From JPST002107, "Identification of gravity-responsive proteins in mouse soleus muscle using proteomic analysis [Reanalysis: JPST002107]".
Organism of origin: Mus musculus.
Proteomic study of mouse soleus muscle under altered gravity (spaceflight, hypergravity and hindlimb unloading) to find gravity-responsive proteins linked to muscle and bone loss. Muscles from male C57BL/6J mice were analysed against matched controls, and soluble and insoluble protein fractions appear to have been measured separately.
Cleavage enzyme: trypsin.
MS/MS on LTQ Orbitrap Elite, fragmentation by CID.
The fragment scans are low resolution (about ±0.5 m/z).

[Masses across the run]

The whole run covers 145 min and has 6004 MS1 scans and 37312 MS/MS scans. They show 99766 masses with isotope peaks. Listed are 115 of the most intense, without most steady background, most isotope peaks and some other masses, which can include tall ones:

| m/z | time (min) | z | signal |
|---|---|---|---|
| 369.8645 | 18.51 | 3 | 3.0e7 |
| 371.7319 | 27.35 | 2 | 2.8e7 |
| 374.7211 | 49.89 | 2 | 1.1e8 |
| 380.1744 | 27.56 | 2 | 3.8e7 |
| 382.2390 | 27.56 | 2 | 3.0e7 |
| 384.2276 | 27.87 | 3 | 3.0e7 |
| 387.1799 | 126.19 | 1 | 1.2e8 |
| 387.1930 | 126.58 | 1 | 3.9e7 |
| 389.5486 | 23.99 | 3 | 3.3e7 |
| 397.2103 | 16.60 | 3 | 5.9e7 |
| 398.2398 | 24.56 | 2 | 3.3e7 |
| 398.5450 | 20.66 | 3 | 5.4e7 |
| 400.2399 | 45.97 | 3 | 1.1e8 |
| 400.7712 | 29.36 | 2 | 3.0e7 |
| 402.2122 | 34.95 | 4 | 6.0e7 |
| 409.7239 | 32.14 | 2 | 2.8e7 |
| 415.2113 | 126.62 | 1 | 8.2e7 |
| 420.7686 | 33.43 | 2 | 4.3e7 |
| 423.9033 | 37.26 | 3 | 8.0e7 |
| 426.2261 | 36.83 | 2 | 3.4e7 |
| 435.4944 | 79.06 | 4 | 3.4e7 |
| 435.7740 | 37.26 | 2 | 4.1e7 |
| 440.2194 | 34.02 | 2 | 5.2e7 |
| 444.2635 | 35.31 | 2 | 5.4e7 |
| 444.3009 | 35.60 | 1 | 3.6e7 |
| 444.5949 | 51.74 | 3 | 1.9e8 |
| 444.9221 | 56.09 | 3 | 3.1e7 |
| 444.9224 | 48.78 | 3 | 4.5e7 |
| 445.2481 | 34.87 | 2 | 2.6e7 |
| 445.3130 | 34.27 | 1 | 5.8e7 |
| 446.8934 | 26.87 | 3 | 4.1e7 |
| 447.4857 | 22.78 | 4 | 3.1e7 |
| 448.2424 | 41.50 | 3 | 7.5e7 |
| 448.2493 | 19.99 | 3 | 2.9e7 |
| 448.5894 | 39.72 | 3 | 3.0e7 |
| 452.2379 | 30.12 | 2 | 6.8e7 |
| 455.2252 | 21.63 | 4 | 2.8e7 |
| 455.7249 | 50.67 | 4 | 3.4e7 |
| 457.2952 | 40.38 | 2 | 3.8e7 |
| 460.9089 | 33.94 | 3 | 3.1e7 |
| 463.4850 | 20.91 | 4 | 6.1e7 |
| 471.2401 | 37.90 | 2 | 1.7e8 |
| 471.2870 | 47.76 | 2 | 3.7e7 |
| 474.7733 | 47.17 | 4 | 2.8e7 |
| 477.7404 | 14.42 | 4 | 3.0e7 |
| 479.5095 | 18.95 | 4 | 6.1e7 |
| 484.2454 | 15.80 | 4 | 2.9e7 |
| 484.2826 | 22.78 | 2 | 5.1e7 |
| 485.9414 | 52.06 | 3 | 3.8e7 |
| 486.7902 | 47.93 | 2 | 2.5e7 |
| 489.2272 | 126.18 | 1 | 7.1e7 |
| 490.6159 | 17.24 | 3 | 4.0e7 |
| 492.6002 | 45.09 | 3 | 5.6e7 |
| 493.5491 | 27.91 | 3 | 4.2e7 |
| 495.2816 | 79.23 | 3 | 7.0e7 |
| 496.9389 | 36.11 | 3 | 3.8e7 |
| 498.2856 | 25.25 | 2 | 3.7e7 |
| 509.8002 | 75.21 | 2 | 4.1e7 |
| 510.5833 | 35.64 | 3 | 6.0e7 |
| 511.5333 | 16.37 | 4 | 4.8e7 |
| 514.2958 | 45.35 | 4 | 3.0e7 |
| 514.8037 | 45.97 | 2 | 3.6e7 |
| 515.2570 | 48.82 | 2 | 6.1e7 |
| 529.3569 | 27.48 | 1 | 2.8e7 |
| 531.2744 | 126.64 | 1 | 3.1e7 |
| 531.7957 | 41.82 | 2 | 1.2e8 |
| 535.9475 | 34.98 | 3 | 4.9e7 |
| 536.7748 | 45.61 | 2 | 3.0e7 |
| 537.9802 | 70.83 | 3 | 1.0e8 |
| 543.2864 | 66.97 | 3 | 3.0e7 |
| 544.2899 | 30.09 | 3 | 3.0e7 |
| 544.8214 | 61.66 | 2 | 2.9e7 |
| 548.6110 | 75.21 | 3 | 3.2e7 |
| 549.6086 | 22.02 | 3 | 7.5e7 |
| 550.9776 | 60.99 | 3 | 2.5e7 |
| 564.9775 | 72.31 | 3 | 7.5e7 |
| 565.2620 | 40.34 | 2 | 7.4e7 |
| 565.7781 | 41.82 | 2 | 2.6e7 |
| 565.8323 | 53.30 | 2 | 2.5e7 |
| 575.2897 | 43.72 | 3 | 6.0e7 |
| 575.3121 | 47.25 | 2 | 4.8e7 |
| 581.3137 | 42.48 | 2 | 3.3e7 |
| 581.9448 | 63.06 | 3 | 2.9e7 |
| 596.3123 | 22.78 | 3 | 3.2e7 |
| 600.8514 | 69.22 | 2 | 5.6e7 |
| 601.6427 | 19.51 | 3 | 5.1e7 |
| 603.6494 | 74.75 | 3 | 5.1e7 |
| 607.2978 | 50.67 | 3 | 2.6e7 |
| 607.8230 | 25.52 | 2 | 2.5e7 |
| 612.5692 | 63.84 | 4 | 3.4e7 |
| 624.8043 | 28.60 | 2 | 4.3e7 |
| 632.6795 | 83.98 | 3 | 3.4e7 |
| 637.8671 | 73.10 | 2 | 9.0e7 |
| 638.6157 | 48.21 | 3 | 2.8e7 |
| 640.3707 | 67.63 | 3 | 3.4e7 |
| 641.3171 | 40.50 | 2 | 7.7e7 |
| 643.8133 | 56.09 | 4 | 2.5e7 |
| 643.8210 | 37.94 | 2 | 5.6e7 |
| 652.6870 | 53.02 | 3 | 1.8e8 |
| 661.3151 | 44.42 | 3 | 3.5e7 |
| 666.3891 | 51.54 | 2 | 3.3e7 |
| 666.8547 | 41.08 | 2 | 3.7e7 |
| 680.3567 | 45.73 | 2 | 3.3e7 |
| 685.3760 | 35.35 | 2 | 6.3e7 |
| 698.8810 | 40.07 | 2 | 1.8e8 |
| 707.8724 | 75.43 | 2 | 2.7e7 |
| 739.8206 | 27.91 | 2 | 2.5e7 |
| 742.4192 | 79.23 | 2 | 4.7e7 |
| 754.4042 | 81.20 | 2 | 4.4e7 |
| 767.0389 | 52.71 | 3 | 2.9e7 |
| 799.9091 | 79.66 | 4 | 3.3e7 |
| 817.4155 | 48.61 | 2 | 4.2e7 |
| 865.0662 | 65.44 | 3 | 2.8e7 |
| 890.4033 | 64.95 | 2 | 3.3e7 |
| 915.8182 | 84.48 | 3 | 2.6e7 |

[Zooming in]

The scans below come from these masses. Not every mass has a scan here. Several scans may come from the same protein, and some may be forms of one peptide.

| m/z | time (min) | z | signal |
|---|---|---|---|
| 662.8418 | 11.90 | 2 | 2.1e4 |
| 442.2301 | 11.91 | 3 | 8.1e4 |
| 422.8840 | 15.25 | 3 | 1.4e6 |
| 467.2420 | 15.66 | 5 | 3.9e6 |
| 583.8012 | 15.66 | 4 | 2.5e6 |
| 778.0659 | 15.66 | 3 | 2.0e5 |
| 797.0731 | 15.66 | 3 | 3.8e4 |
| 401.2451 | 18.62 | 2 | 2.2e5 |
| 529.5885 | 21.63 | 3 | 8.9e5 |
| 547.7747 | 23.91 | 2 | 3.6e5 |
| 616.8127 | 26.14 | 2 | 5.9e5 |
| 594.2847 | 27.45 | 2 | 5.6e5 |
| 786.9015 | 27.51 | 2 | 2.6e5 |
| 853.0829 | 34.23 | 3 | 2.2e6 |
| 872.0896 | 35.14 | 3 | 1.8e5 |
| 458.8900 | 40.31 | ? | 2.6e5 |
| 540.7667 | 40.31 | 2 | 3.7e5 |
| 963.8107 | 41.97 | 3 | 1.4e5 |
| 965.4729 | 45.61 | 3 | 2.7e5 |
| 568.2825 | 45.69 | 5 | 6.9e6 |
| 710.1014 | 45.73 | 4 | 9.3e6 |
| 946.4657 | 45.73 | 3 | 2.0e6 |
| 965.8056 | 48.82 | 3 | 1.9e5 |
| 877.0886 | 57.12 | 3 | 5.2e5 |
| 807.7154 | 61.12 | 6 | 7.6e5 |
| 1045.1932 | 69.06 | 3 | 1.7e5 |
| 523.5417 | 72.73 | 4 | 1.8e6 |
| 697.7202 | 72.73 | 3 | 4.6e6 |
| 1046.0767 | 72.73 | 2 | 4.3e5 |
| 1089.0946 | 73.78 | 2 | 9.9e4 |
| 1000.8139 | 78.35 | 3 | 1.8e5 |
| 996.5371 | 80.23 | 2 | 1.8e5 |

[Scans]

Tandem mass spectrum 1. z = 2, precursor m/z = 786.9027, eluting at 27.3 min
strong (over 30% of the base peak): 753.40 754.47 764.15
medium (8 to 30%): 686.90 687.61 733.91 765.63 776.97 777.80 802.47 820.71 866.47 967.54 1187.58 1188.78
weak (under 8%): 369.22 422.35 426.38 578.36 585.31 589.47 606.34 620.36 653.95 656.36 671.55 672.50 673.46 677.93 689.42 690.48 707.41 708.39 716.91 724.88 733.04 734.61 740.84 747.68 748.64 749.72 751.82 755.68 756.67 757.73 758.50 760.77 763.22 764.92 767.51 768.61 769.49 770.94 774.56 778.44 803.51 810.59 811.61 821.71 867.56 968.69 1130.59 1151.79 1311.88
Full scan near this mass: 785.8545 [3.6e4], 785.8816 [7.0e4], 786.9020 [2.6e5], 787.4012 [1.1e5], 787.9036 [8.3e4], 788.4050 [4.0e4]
Best candidate: SIK[Carbamidomethyl]GYTLPPHC[Carbamidomethyl]SR
Reliability: likely
Protein: Creatine kinase M-type (Ckm, P07310), if the peptide is right
Peaks accounted for:
369.22,b3-NH3
422.35,y3
426.38,b4-NH3
578.36,a5
589.47,b5-NH3
606.34,b5
656.36,y5
686.90,y11++
689.42,b6-H2O
707.41,b6
753.40,y6
754.47,y6 isotope
802.47,b7-H2O
820.71,b7
821.71,b7 isotope
866.47,y7
867.56,y7 isotope
967.54,y8
968.69,y8 isotope
1130.59,y9
1151.79,b10
1187.58,y10
1188.78,y10 isotope

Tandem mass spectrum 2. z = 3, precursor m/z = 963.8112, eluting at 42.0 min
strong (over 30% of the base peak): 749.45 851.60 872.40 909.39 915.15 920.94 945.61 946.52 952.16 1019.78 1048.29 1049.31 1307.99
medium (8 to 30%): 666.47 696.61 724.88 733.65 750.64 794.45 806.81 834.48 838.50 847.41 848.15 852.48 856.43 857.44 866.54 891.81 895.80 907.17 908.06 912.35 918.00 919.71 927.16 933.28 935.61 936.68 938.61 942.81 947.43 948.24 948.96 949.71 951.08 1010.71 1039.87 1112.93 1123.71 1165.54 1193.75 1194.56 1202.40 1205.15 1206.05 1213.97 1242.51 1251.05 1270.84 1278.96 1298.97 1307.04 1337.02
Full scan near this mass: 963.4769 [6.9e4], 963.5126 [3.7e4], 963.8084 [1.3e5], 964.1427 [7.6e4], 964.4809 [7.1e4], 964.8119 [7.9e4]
Best candidate: unknown

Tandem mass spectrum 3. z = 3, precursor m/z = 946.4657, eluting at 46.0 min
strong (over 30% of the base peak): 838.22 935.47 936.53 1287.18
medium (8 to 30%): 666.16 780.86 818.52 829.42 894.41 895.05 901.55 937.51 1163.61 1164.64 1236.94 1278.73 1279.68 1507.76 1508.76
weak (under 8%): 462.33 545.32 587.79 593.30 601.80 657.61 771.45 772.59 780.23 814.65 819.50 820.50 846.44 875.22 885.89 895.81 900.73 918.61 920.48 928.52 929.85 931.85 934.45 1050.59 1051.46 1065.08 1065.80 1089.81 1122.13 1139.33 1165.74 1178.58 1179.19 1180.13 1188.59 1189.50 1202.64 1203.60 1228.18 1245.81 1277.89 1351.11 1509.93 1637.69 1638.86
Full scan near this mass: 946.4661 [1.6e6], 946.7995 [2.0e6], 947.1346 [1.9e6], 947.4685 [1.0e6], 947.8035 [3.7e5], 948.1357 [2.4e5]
Best candidate: HKTDLNHENLKGGDDLDPNYVLSSR
Reliability: near certain
Protein: Creatine kinase M-type (Ckm, P07310)
Peaks accounted for:
462.33,y4
545.32,b9++
601.80,b10++
666.16,b11++
771.45,b14-H2O++
780.86,b14++
838.22,b15++
846.44,b7
875.22,y16++
894.41,b16++
935.47,y8
936.53,y8 isotope
1050.59,y9
1051.46,y9 isotope
1065.08,y19++
1122.13,y20++
1163.61,y10
1178.58,y21++
1188.59,b21++
1202.64,b10
1203.60,b10 isotope
1278.73,y11
1279.68,y11 isotope
1507.76,y14
1508.76,y14 isotope

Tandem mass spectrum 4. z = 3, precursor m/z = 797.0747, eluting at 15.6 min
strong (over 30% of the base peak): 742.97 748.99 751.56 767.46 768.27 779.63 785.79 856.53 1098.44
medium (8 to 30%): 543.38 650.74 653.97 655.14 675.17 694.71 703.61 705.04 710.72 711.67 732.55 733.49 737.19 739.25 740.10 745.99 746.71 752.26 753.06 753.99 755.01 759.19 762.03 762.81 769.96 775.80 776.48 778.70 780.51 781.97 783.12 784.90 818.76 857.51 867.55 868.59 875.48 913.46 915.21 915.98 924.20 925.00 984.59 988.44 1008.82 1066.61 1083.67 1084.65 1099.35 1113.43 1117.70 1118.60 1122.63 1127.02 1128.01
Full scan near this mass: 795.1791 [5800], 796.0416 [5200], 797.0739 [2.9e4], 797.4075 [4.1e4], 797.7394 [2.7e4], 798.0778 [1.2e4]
Best candidate: HGGYKPTDKHK[Carbamidomethyl]TDLNHENLK
Reliability: long shot
Alternative assignments: HGGYKPTDKH[Carbamidomethyl]KTDLNHENLK [long shot]; HGGYKPTDK[Carbamidomethyl]HKTDLNHENLK [long shot]
Protein: Creatine kinase M-type (Ckm, P07310), if the peptide is right
Fragments explained for the leading candidate:
543.38,b5
653.97,b11++
703.61,y11++
751.56,y19+++
762.03,b13++
767.46,y12++
818.76,b14++
856.53,b8
857.51,b8 isotope
867.55,y7
868.59,y7 isotope
875.48,y14++ or b15++
924.20,y15++
984.59,b9
1008.82,b17++
1083.67,y9
1084.65,y9 isotope
1098.44,y18++

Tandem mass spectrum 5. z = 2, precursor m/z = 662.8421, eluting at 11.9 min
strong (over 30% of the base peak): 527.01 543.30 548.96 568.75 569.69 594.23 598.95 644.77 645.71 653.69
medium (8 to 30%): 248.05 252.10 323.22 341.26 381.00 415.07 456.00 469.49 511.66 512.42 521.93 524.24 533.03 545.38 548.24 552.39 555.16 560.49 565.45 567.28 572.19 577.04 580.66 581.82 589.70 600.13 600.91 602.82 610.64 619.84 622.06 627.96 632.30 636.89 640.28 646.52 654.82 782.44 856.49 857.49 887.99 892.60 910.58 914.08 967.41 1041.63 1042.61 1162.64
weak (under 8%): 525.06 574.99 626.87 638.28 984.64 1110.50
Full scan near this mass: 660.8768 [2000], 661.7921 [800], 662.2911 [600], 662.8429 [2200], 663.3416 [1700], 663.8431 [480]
Best candidate: HGGYKPTDKH[Carbamidomethyl]K
Reliability: likely
Protein: Creatine kinase M-type (Ckm, P07310), if the peptide is right
Peaks accounted for:
252.10,b3
323.22,y2-H2O
341.26,y2
415.07,b4
456.00,y7++
469.49,y3
543.30,b5
567.28,y4-NH3
594.23,y10++
640.28,b6
653.69,precursor-H2O++
782.44,y6
856.49,b8
857.49,b8 isotope
910.58,y7
984.64,b9

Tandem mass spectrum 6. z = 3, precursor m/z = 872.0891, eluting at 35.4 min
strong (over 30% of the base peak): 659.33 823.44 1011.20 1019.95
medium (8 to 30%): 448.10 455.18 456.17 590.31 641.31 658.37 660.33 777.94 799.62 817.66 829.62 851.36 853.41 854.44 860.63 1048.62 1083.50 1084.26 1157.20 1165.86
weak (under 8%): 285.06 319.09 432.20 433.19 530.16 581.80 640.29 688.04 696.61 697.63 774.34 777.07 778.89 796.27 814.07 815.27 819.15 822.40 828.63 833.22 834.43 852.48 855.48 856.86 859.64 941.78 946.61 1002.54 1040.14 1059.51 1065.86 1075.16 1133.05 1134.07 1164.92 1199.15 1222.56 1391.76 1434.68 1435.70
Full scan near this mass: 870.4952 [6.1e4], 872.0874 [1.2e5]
Best candidate: no reliable match

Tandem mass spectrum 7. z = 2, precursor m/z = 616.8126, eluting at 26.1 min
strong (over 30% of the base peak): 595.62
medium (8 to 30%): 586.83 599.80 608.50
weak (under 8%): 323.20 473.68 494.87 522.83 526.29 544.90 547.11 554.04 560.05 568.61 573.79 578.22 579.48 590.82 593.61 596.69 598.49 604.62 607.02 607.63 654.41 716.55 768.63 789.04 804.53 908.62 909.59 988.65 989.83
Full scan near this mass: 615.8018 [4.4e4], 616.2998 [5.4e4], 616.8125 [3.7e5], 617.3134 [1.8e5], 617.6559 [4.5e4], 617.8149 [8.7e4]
Best candidate: PFGNTHNK[Carbamyl]FK
Reliability: long shot
Alternative assignments: PFGNTHNKFK[Carbamyl] [long shot]
Protein: Creatine kinase M-type (Ckm, P07310), if the peptide is right
Fragments explained for the leading candidate:
494.87,y8++
568.61,y9++
988.65,y8
989.83,y8 isotope

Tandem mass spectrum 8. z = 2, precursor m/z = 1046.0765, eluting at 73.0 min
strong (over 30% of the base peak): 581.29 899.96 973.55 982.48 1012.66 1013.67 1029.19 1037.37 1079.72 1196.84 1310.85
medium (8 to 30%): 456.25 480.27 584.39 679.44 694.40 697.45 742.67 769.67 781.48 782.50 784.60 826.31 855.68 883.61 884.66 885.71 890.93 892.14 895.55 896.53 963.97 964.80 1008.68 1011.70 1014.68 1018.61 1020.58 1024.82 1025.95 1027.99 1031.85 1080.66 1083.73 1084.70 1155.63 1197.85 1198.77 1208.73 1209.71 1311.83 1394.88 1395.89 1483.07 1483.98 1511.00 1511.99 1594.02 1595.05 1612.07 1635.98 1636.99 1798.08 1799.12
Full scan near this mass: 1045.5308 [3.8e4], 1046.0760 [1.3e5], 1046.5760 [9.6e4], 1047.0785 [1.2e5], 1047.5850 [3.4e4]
Best candidate: RAVEKLSVEALNSLTGEFK
Reliability: near certain
Protein: Creatine kinase M-type (Ckm, P07310)
Peaks accounted for:
456.25,b4
480.27,y4
581.29,y5
584.39,b5
679.44,b6-H2O
694.40,y6
697.45,b6
781.48,y7
782.50,y7 isotope
784.60,b7
855.68,a8
883.61,b8
884.66,b8 isotope
895.55,y8
896.53,y8 isotope
1008.68,y9
1012.66,b9
1013.67,b9 isotope
1037.37,precursor-H2O++
1079.72,y10
1080.66,y10 isotope
1083.73,b10
1084.70,b10 isotope
1196.84,b11
1197.85,b11 isotope
1208.73,y11
1209.71,y11 isotope
1310.85,b12
1311.83,b12 isotope
1394.88,y13
1395.89,y13 isotope
1511.00,b14
1511.99,b14 isotope
1594.02,b15-H2O
1595.05,b15-NH3
1612.07,b15
1635.98,y15
1636.99,y15 isotope
1798.08,b17
1799.12,b17 isotope

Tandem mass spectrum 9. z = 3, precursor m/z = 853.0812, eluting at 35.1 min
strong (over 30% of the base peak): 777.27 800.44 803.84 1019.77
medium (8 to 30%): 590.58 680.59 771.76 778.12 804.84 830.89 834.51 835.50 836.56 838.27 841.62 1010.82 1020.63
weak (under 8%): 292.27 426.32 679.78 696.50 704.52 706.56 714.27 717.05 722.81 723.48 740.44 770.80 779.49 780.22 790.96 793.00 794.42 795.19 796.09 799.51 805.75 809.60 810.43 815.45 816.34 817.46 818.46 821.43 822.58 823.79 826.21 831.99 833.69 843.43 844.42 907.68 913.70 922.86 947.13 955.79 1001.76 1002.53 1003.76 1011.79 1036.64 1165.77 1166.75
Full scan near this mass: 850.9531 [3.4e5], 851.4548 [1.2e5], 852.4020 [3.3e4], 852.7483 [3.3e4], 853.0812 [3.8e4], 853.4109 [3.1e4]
Best candidate: no confident match

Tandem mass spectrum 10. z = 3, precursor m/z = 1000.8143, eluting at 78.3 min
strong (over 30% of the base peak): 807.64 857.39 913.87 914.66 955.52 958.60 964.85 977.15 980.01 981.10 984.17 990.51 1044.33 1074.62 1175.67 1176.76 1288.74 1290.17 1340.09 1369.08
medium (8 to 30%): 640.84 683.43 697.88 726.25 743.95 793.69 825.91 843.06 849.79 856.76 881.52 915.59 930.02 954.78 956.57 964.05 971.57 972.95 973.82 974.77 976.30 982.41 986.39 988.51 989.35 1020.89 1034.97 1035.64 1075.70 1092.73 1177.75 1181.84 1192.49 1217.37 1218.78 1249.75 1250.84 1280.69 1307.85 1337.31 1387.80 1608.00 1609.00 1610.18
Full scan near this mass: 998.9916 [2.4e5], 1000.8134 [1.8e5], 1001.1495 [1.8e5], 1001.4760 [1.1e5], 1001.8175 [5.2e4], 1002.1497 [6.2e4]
Best candidate: AGH[Carbamidomethyl]PFM[Oxidation]WNEHLGYVLTC[Carbamidomethyl]PSNLGTGLR
Reliability: long shot
Alternative assignments: [Carbamidomethyl]-AGHPFM[Oxidation]WNEHLGYVLTC[Carbamidomethyl]PSNLGTGLR [long shot]; AGHPFM[Oxidation]WNEH[Carbamidomethyl]LGYVLTC[Carbamidomethyl]PSNLGTGLR [long shot]
Protein: Creatine kinase M-type (Ckm, P07310), if the peptide is right
Fragments explained for the leading candidate:
640.84,b10++
807.64,b13++
913.87,b15++
958.60,y24+++
964.05,b16++
1044.33,b17++
1074.62,y10
1075.70,y10 isotope
1092.73,b18++
1175.67,y11
1176.76,y11 isotope
1249.75,b21++
1280.69,b10
1288.74,y12
1340.09,y23++
1387.80,y13
1608.00,y15
1609.00,y15 isotope

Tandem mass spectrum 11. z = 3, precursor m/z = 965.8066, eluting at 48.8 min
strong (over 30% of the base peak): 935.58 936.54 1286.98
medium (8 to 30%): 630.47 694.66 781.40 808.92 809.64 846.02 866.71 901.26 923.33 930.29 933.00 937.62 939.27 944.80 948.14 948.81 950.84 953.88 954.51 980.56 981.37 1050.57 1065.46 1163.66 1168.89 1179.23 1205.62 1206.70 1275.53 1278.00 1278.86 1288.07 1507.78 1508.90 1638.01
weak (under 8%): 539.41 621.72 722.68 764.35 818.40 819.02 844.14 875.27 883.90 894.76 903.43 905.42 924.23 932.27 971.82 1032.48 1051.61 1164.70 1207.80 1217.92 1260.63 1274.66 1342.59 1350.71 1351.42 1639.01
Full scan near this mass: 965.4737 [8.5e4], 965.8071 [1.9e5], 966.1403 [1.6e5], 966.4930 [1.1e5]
Best candidate: HK[Carboxymethyl]TDLNHENLKGGDDLDPNYVLSSR
Reliability: long shot
Protein: Creatine kinase M-type (Ckm, P07310), if the peptide is right
Peaks accounted for:
809.64,b14++ or y15-H2O++
818.40,y15++
875.27,y16++
932.27,y17++
935.58,y8
936.54,y8 isotope
981.37,b17++
1032.48,y9-H2O
1050.57,y9
1051.61,y9 isotope
1065.46,y19++
1163.66,y10
1164.70,y10 isotope
1217.92,b21++
1278.86,y11
1286.98,y23++
1507.78,y14
1508.90,y14 isotope

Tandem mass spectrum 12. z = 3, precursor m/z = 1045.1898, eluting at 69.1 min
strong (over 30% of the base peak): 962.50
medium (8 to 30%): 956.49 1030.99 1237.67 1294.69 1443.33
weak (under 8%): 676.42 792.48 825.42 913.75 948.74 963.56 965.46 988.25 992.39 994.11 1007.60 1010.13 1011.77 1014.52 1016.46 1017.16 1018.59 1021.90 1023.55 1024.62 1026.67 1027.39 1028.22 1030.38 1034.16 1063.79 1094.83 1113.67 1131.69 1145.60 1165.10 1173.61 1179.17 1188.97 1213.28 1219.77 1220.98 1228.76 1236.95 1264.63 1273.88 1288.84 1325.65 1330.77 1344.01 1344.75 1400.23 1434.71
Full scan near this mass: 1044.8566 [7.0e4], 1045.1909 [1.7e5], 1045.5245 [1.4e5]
Best candidate: TFPTVNPSTGEVIC[Carbamidomethyl]QVAEGN[Deamidated]KEDVDKAVK
Reliability: toss-up
Alternative assignments: TFPTVNPSTGEVIC[Carbamidomethyl]Q[Deamidated]VAEGNKEDVDKAVK [long shot]; TFPTVNPSTGEVIC[Carbamidomethyl]QVAEGNKEDVDKAVK selected as M+1 [long shot]
Protein: Aldehyde dehydrogenase, mitochondrial (Aldh2, P47738), if the peptide is right
Fragments explained for the leading candidate:
962.50,y27+++
1011.77,y28+++
1014.52,y9-NH3
1188.97,y22++
1228.76,y23-H2O++
1237.67,y23++
1294.69,y24++
1443.33,y27++

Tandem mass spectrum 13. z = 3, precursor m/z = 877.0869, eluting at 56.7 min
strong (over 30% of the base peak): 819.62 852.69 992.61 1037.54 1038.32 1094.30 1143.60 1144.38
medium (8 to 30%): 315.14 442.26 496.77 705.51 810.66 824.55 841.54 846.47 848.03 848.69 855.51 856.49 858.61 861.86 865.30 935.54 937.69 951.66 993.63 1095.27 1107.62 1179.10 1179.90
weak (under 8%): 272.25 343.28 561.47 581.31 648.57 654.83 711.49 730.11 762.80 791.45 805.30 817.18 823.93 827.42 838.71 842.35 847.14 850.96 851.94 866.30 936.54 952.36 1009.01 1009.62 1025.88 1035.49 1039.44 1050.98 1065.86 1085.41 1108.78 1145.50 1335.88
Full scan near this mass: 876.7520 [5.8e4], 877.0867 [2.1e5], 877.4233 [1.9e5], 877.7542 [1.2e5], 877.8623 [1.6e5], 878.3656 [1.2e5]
Best candidate: no confident match

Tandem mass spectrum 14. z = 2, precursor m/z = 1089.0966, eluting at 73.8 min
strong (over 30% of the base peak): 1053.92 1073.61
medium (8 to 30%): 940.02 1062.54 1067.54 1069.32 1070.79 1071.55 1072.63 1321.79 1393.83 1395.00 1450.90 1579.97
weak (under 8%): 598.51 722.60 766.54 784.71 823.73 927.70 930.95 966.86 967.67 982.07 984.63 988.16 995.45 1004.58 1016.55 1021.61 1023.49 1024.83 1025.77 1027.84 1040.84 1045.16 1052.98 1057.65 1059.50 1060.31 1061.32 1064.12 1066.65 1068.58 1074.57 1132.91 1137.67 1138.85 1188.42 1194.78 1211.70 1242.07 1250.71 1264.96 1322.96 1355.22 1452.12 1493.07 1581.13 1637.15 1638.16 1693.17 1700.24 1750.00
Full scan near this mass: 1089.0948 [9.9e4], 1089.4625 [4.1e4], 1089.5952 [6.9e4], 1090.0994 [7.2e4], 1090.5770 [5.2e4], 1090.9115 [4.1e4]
Best candidate: AVEKLSVEALNSLTGEFK[Carbamidomethyl]GK
Reliability: long shot
Alternative assignments: AVEKLSVEALNSLTGE[Carbamidomethyl]FKGK [long shot]; [Carbamidomethyl]-AVEKLSVEALNSLTGEFKGK [long shot]; AVEK[Carbamidomethyl]LSVEALNSLTGEFKGK [long shot]
Protein: Creatine kinase M-type (Ckm, P07310), if the peptide is right
Fragments explained for the leading candidate:
722.60,y6
927.70,b9
940.02,y17++
1040.84,b10
1053.92,y19++
1250.71,y11
1321.79,y12
1322.96,y12 isotope
1450.90,y13
1637.15,y15
1638.16,y15 isotope
1750.00,y16

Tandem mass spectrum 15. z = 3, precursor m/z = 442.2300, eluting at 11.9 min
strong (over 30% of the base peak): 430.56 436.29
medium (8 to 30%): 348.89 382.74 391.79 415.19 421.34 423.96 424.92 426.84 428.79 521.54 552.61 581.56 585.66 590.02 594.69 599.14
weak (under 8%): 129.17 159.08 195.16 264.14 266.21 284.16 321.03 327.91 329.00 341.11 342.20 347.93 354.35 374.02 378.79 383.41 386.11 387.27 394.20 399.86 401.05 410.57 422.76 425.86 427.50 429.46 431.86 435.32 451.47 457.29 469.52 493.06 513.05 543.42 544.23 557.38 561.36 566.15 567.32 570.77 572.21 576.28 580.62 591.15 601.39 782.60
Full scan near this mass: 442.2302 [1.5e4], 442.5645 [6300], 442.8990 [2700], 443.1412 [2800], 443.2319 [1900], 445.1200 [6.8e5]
Best candidate: not identified

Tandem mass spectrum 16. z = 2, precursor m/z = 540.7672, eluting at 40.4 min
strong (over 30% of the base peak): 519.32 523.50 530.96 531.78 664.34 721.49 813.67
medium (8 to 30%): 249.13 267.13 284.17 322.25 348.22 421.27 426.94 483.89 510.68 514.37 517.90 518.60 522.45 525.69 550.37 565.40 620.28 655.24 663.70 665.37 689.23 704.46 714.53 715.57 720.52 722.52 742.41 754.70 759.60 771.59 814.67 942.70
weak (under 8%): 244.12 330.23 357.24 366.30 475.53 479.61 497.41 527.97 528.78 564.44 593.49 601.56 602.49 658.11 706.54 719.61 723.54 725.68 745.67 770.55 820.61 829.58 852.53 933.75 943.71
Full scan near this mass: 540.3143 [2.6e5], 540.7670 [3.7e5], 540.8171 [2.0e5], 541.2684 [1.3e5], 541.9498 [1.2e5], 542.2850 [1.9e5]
Best candidate: GGNMK[Carbamyl]EVFR
Reliability: very likely
Protein: Creatine kinase M-type (Ckm, P07310)
Peaks accounted for:
322.25,y2
421.27,y3
426.94,y6++
483.89,y7++
531.78,precursor-H2O++
550.37,y4
704.46,y5-NH3
721.49,y5
722.52,y5 isotope
742.41,b7-NH3
852.53,y6

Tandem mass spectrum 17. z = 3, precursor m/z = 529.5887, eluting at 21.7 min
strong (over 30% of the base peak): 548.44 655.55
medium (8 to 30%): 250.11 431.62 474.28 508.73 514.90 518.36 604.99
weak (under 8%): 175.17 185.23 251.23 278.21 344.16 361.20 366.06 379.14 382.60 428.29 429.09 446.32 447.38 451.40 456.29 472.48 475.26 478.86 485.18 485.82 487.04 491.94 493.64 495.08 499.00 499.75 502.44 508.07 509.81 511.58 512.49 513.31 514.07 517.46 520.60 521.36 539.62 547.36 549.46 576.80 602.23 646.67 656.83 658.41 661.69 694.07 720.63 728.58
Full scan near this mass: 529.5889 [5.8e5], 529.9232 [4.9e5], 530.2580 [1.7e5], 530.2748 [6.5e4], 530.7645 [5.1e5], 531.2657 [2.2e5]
Best candidate: [Carbamidomethyl]-GYTLPPHC[Carbamidomethyl]SRGER
Reliability: likely
Protein: Creatine kinase M-type (Ckm, P07310), if the peptide is right
Peaks accounted for:
250.11,a2
278.21,b2
379.14,b3
431.62,y11-H2O+++ or y11-NH3+++
474.28,b4-H2O
475.26,b4-H2O isotope
499.75,y8++
517.46,y4
548.44,y9++
604.99,y10++ or b10-H2O++
655.55,y11++

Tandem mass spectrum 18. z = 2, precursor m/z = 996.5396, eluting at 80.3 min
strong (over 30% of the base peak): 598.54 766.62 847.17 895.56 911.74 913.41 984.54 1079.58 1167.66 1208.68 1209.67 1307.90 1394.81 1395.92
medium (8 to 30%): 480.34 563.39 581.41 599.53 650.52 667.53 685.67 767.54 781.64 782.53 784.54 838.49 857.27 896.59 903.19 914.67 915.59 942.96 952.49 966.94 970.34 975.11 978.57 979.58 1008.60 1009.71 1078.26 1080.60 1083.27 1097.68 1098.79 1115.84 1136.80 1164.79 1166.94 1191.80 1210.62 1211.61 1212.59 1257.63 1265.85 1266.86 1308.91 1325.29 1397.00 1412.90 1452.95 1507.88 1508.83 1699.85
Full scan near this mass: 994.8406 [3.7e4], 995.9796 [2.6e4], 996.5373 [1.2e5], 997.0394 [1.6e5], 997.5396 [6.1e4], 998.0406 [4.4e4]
Relative to scan 8, the neutral mass is about 99.07 Da lighter. The peaks in common include that scan's y4, y7, y8, y9, y10, y11 and y13. Moved by the same mass: that scan's b6 to 598.54 (b5 here), b8 to 784.54 (b7 here), b9 to 913.41 (b8 here), b10 to 984.54 (b9 here), b11 to 1097.68 (b10 here).
Best candidate: AVEK[Carbamidomethyl]LSVEALNSLTGEFK
Reliability: likely
Protein: Creatine kinase M-type (Ckm, P07310), if the peptide is right
Peaks accounted for:
480.34,y4
563.39,y5-H2O
581.41,y5 or b5-NH3
598.54,b5
599.53,b5 isotope
667.53,b6-H2O
766.62,b7-H2O
781.64,y7
784.54,b7
847.17,y15++
895.56,y8
911.74,y16++
913.41,b8
984.54,b9
1008.60,y9
1009.71,y9 isotope
1079.58,y10
1080.60,y10 isotope
1097.68,b10
1098.79,b10 isotope
1208.68,y11
1209.67,y11 isotope
1307.90,y12
1308.91,y12 isotope
1394.81,y13
1395.92,y13 isotope
1507.88,y14
1508.83,y14 isotope

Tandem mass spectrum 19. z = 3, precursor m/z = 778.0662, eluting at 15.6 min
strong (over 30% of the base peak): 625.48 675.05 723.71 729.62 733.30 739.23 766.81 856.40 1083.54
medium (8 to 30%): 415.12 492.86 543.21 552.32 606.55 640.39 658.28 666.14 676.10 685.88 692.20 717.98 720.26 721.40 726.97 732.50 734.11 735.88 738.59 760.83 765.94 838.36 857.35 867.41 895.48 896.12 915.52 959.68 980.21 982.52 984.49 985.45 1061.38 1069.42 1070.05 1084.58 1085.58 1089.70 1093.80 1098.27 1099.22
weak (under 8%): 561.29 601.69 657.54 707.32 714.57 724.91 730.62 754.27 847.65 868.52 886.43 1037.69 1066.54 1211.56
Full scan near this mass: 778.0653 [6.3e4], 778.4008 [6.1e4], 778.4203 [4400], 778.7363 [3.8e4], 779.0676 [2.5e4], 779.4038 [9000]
Best candidate: HGGYKPTDKHKTDLNHENLK
Reliability: near certain
Protein: Creatine kinase M-type (Ckm, P07310)
Peaks accounted for:
415.12,b4
492.86,b9++
543.21,b5
552.32,b10-H2O++
561.29,b10++
606.55,y10++
625.48,b11++
640.39,y5 or b6
675.05,y11++
729.62,b19+++
733.30,b13++
739.23,y12++
754.27,y6
856.40,b8
857.35,b8 isotope
867.41,y7
868.52,y7 isotope
886.43,y15-H2O++
895.48,y15++
915.52,b16++
959.68,y16++
980.21,b17++
982.52,y8
984.49,b9
985.45,b9 isotope
1066.54,y9-NH3
1070.05,y18++
1083.54,y9
1084.58,y9 isotope
1093.80,b19++
1098.27,y19++
1211.56,y10

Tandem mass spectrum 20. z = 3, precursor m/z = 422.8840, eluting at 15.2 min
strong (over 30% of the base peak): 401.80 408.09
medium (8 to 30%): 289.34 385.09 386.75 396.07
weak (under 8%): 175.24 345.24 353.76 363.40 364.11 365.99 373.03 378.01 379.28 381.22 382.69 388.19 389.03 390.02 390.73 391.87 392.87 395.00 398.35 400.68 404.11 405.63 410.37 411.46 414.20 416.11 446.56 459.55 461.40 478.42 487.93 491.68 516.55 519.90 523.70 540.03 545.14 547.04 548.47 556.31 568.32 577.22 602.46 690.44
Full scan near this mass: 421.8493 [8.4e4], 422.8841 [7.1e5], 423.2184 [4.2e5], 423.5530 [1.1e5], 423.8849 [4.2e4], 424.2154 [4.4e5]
Best candidate: [Carbamidomethyl]-GGNM[Oxidation]KEVFRR
Reliability: toss-up
Alternative assignments: GGNM[Oxidation]K[Carbamidomethyl]EVFRR [long shot]
Protein: Creatine kinase M-type (Ckm, P07310), if the peptide is right
Fragments explained for the leading candidate:
289.34,y4++
353.76,y5++
385.09,y9+++
416.11,b4-NH3
548.47,y8++

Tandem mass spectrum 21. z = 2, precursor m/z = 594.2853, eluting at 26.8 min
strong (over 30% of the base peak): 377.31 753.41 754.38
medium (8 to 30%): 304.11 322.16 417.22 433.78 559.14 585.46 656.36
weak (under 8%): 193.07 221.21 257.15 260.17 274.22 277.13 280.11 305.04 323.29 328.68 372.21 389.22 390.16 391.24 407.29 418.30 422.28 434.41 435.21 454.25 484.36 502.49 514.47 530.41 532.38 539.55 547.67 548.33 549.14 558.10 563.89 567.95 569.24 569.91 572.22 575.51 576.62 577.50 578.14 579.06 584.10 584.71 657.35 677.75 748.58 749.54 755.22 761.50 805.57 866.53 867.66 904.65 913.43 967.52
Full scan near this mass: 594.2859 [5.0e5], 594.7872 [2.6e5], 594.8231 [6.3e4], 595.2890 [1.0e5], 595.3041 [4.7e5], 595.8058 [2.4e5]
Best candidate: GYTLPPHC[Carbamidomethyl]SR
Reliability: near certain
Protein: Creatine kinase M-type (Ckm, P07310)
Peaks accounted for:
193.07,a2
304.11,b3-H2O
322.16,b3
328.68,y5++
377.31,y6++
407.29,a4
417.22,b4-H2O
422.28,y3
433.78,y7++
435.21,b4
484.36,y8++
514.47,b5-H2O
532.38,b5
559.14,y4
585.46,precursor-H2O++
656.36,y5
657.35,y5 isotope
748.58,b7-H2O
753.41,y6
754.38,y6 isotope
866.53,y7
867.66,y7 isotope

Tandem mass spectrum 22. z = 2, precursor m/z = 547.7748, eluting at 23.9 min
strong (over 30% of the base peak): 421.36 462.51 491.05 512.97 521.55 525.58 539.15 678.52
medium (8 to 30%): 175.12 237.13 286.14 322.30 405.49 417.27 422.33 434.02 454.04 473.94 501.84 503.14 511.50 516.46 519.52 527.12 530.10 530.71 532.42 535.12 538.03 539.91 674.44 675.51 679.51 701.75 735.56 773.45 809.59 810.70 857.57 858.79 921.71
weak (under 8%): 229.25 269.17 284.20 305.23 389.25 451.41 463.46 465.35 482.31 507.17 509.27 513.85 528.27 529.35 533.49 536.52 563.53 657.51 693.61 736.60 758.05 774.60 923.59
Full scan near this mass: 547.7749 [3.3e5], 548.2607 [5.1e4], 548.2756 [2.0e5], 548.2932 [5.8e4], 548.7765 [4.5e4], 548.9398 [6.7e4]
Against scan 16, this peptide measures about 14.02 Da heavier. Shared peaks include that scan's y2 and y3. Shifted by that mass, divided by the ion's charge: scan 16's y7++ to 491.05 (y8++ here).
Best candidate: [Carbamidomethyl]-GGNMKEVFR
Reliability: likely
Protein: Creatine kinase M-type (Ckm, P07310), if the peptide is right
Peaks accounted for:
175.12,y1
269.17,b3-NH3
286.14,b3
305.23,y2-NH3
322.30,y2
389.25,a4
405.49,y6++
417.27,b4
421.36,y3
422.33,y3 isotope
462.51,y7++
491.05,y8++
532.42,y4-H2O
533.49,y4-H2O isotope
539.15,precursor-H2O++
657.51,b6-NH3
674.44,b6
678.52,y5
679.51,y5 isotope
773.45,b7
774.60,b7 isotope
809.59,y6
810.70,y6 isotope
923.59,y7

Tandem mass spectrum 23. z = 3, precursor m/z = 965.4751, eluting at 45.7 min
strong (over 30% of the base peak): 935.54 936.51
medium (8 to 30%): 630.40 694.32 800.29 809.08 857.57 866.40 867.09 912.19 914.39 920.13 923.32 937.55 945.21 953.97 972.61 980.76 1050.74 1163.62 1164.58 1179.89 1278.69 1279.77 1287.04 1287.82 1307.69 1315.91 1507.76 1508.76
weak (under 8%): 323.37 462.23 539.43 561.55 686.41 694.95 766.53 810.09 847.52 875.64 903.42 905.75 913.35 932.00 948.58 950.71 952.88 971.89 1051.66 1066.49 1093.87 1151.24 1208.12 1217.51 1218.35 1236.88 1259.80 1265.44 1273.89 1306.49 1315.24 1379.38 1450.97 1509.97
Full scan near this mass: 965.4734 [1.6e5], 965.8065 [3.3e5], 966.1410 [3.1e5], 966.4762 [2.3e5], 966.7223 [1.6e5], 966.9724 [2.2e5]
Best candidate: HK[Carbamidomethyl]TDLNHENLKGGDDLDPNYVLSSR
Reliability: long shot
Alternative assignments: [Carbamidomethyl]-HKTDLNHENLKGGDDLDPNYVLSSR [long shot]; H[Carbamidomethyl]KTDLNHENLKGGDDLDPNYVLSSR [long shot]; HKTDLNH[Carbamidomethyl]ENLKGGDDLDPNYVLSSR [long shot]
Protein: Creatine kinase M-type (Ckm, P07310), if the peptide is right
Fragments explained for the leading candidate:
323.37,b2
462.23,y4
539.43,b4
630.40,b10++
694.32,b11++
766.53,b6
809.08,b14++
857.57,b15-H2O++
866.40,b15++
903.42,b7
920.13,y24+++
923.32,b16++ or y17-H2O++
932.00,y17++
935.54,y8
936.51,y8 isotope
980.76,b17++
1050.74,y9
1051.66,y9 isotope
1163.62,y10
1164.58,y10 isotope
1208.12,b21-H2O++
1259.80,b10
1273.89,b22++
1278.69,y11
1279.77,y11 isotope
1287.04,y23++
1379.38,y24++
1507.76,y14

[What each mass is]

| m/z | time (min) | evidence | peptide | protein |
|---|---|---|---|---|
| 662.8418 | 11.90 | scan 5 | HGGYKPTDKH[Carbamidomethyl]K (uncertain) | Ckm, if the peptide is right |
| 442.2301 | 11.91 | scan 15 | not assigned | - |
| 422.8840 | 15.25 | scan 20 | [Carbamidomethyl]-GGNM[Oxidation]KEVFRR (only a guess) | Ckm, if the peptide is right |
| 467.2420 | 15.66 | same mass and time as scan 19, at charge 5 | HGGYKPTDKHKTDLNHENLK | Ckm |
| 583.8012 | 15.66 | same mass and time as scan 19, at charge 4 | HGGYKPTDKHKTDLNHENLK | Ckm |
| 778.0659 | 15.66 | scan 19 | HGGYKPTDKHKTDLNHENLK | Ckm |
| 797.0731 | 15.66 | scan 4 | HGGYKPTDKHK[Carbamidomethyl]TDLNHENLK (only a guess) | Ckm, if the peptide is right |
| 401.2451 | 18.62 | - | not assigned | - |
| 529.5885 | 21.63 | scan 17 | [Carbamidomethyl]-GYTLPPHC[Carbamidomethyl]SRGER (uncertain) | Ckm, if the peptide is right |
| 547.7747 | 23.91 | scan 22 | [Carbamidomethyl]-GGNMKEVFR (uncertain) | Ckm, if the peptide is right |
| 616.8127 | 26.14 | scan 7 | PFGNTHNK[Carbamyl]FK (only a guess) | Ckm, if the peptide is right |
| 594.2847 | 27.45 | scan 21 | GYTLPPHC[Carbamidomethyl]SR | Ckm |
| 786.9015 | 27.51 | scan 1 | SIK[Carbamidomethyl]GYTLPPHC[Carbamidomethyl]SR (uncertain) | Ckm, if the peptide is right |
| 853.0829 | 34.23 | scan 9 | not assigned | - |
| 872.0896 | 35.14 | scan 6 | not assigned | - |
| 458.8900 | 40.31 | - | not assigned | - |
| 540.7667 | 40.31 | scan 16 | GGNMK[Carbamyl]EVFR | Ckm |
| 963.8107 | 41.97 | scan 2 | not assigned | - |
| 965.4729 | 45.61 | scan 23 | HK[Carbamidomethyl]TDLNHENLKGGDDLDPNYVLSSR (only a guess) | Ckm, if the peptide is right |
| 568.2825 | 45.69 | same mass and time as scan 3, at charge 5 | HKTDLNHENLKGGDDLDPNYVLSSR | Ckm |
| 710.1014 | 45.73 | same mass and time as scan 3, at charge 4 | HKTDLNHENLKGGDDLDPNYVLSSR | Ckm |
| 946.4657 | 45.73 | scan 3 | HKTDLNHENLKGGDDLDPNYVLSSR | Ckm |
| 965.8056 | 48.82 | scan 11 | HK[Carboxymethyl]TDLNHENLKGGDDLDPNYVLSSR (only a guess) | Ckm, if the peptide is right |
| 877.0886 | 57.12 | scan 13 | not assigned | - |
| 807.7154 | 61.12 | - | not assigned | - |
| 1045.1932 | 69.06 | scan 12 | TFPTVNPSTGEVIC[Carbamidomethyl]QVAEGN[Deamidated]KEDVDKAVK (only a guess) | Aldh2, if the peptide is right |
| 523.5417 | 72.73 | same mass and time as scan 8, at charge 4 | RAVEKLSVEALNSLTGEFK | Ckm |
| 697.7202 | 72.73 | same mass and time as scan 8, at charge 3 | RAVEKLSVEALNSLTGEFK | Ckm |
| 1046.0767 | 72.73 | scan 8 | RAVEKLSVEALNSLTGEFK | Ckm |
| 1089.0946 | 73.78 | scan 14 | AVEKLSVEALNSLTGEFK[Carbamidomethyl]GK (only a guess) | Ckm, if the peptide is right |
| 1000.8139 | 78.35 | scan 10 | AGH[Carbamidomethyl]PFM[Oxidation]WNEHLGYVLTC[Carbamidomethyl]PSNLGTGLR (only a guess) | Ckm, if the peptide is right |
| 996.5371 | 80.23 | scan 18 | AVEK[Carbamidomethyl]LSVEALNSLTGEFK (uncertain) | Ckm, if the peptide is right |

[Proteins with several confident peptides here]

- Scans 3, 8, 16, 19 and 21: 5 peptides of Creatine kinase M-type (Ckm, P07310). These scans cover residues 97-130, 139-148, 152-170 and 243-251 of its 381 residues. Scans 1, 4, 5, 7, 10, 11, 14, 17, 18, 20, 22 and 23 may belong here too.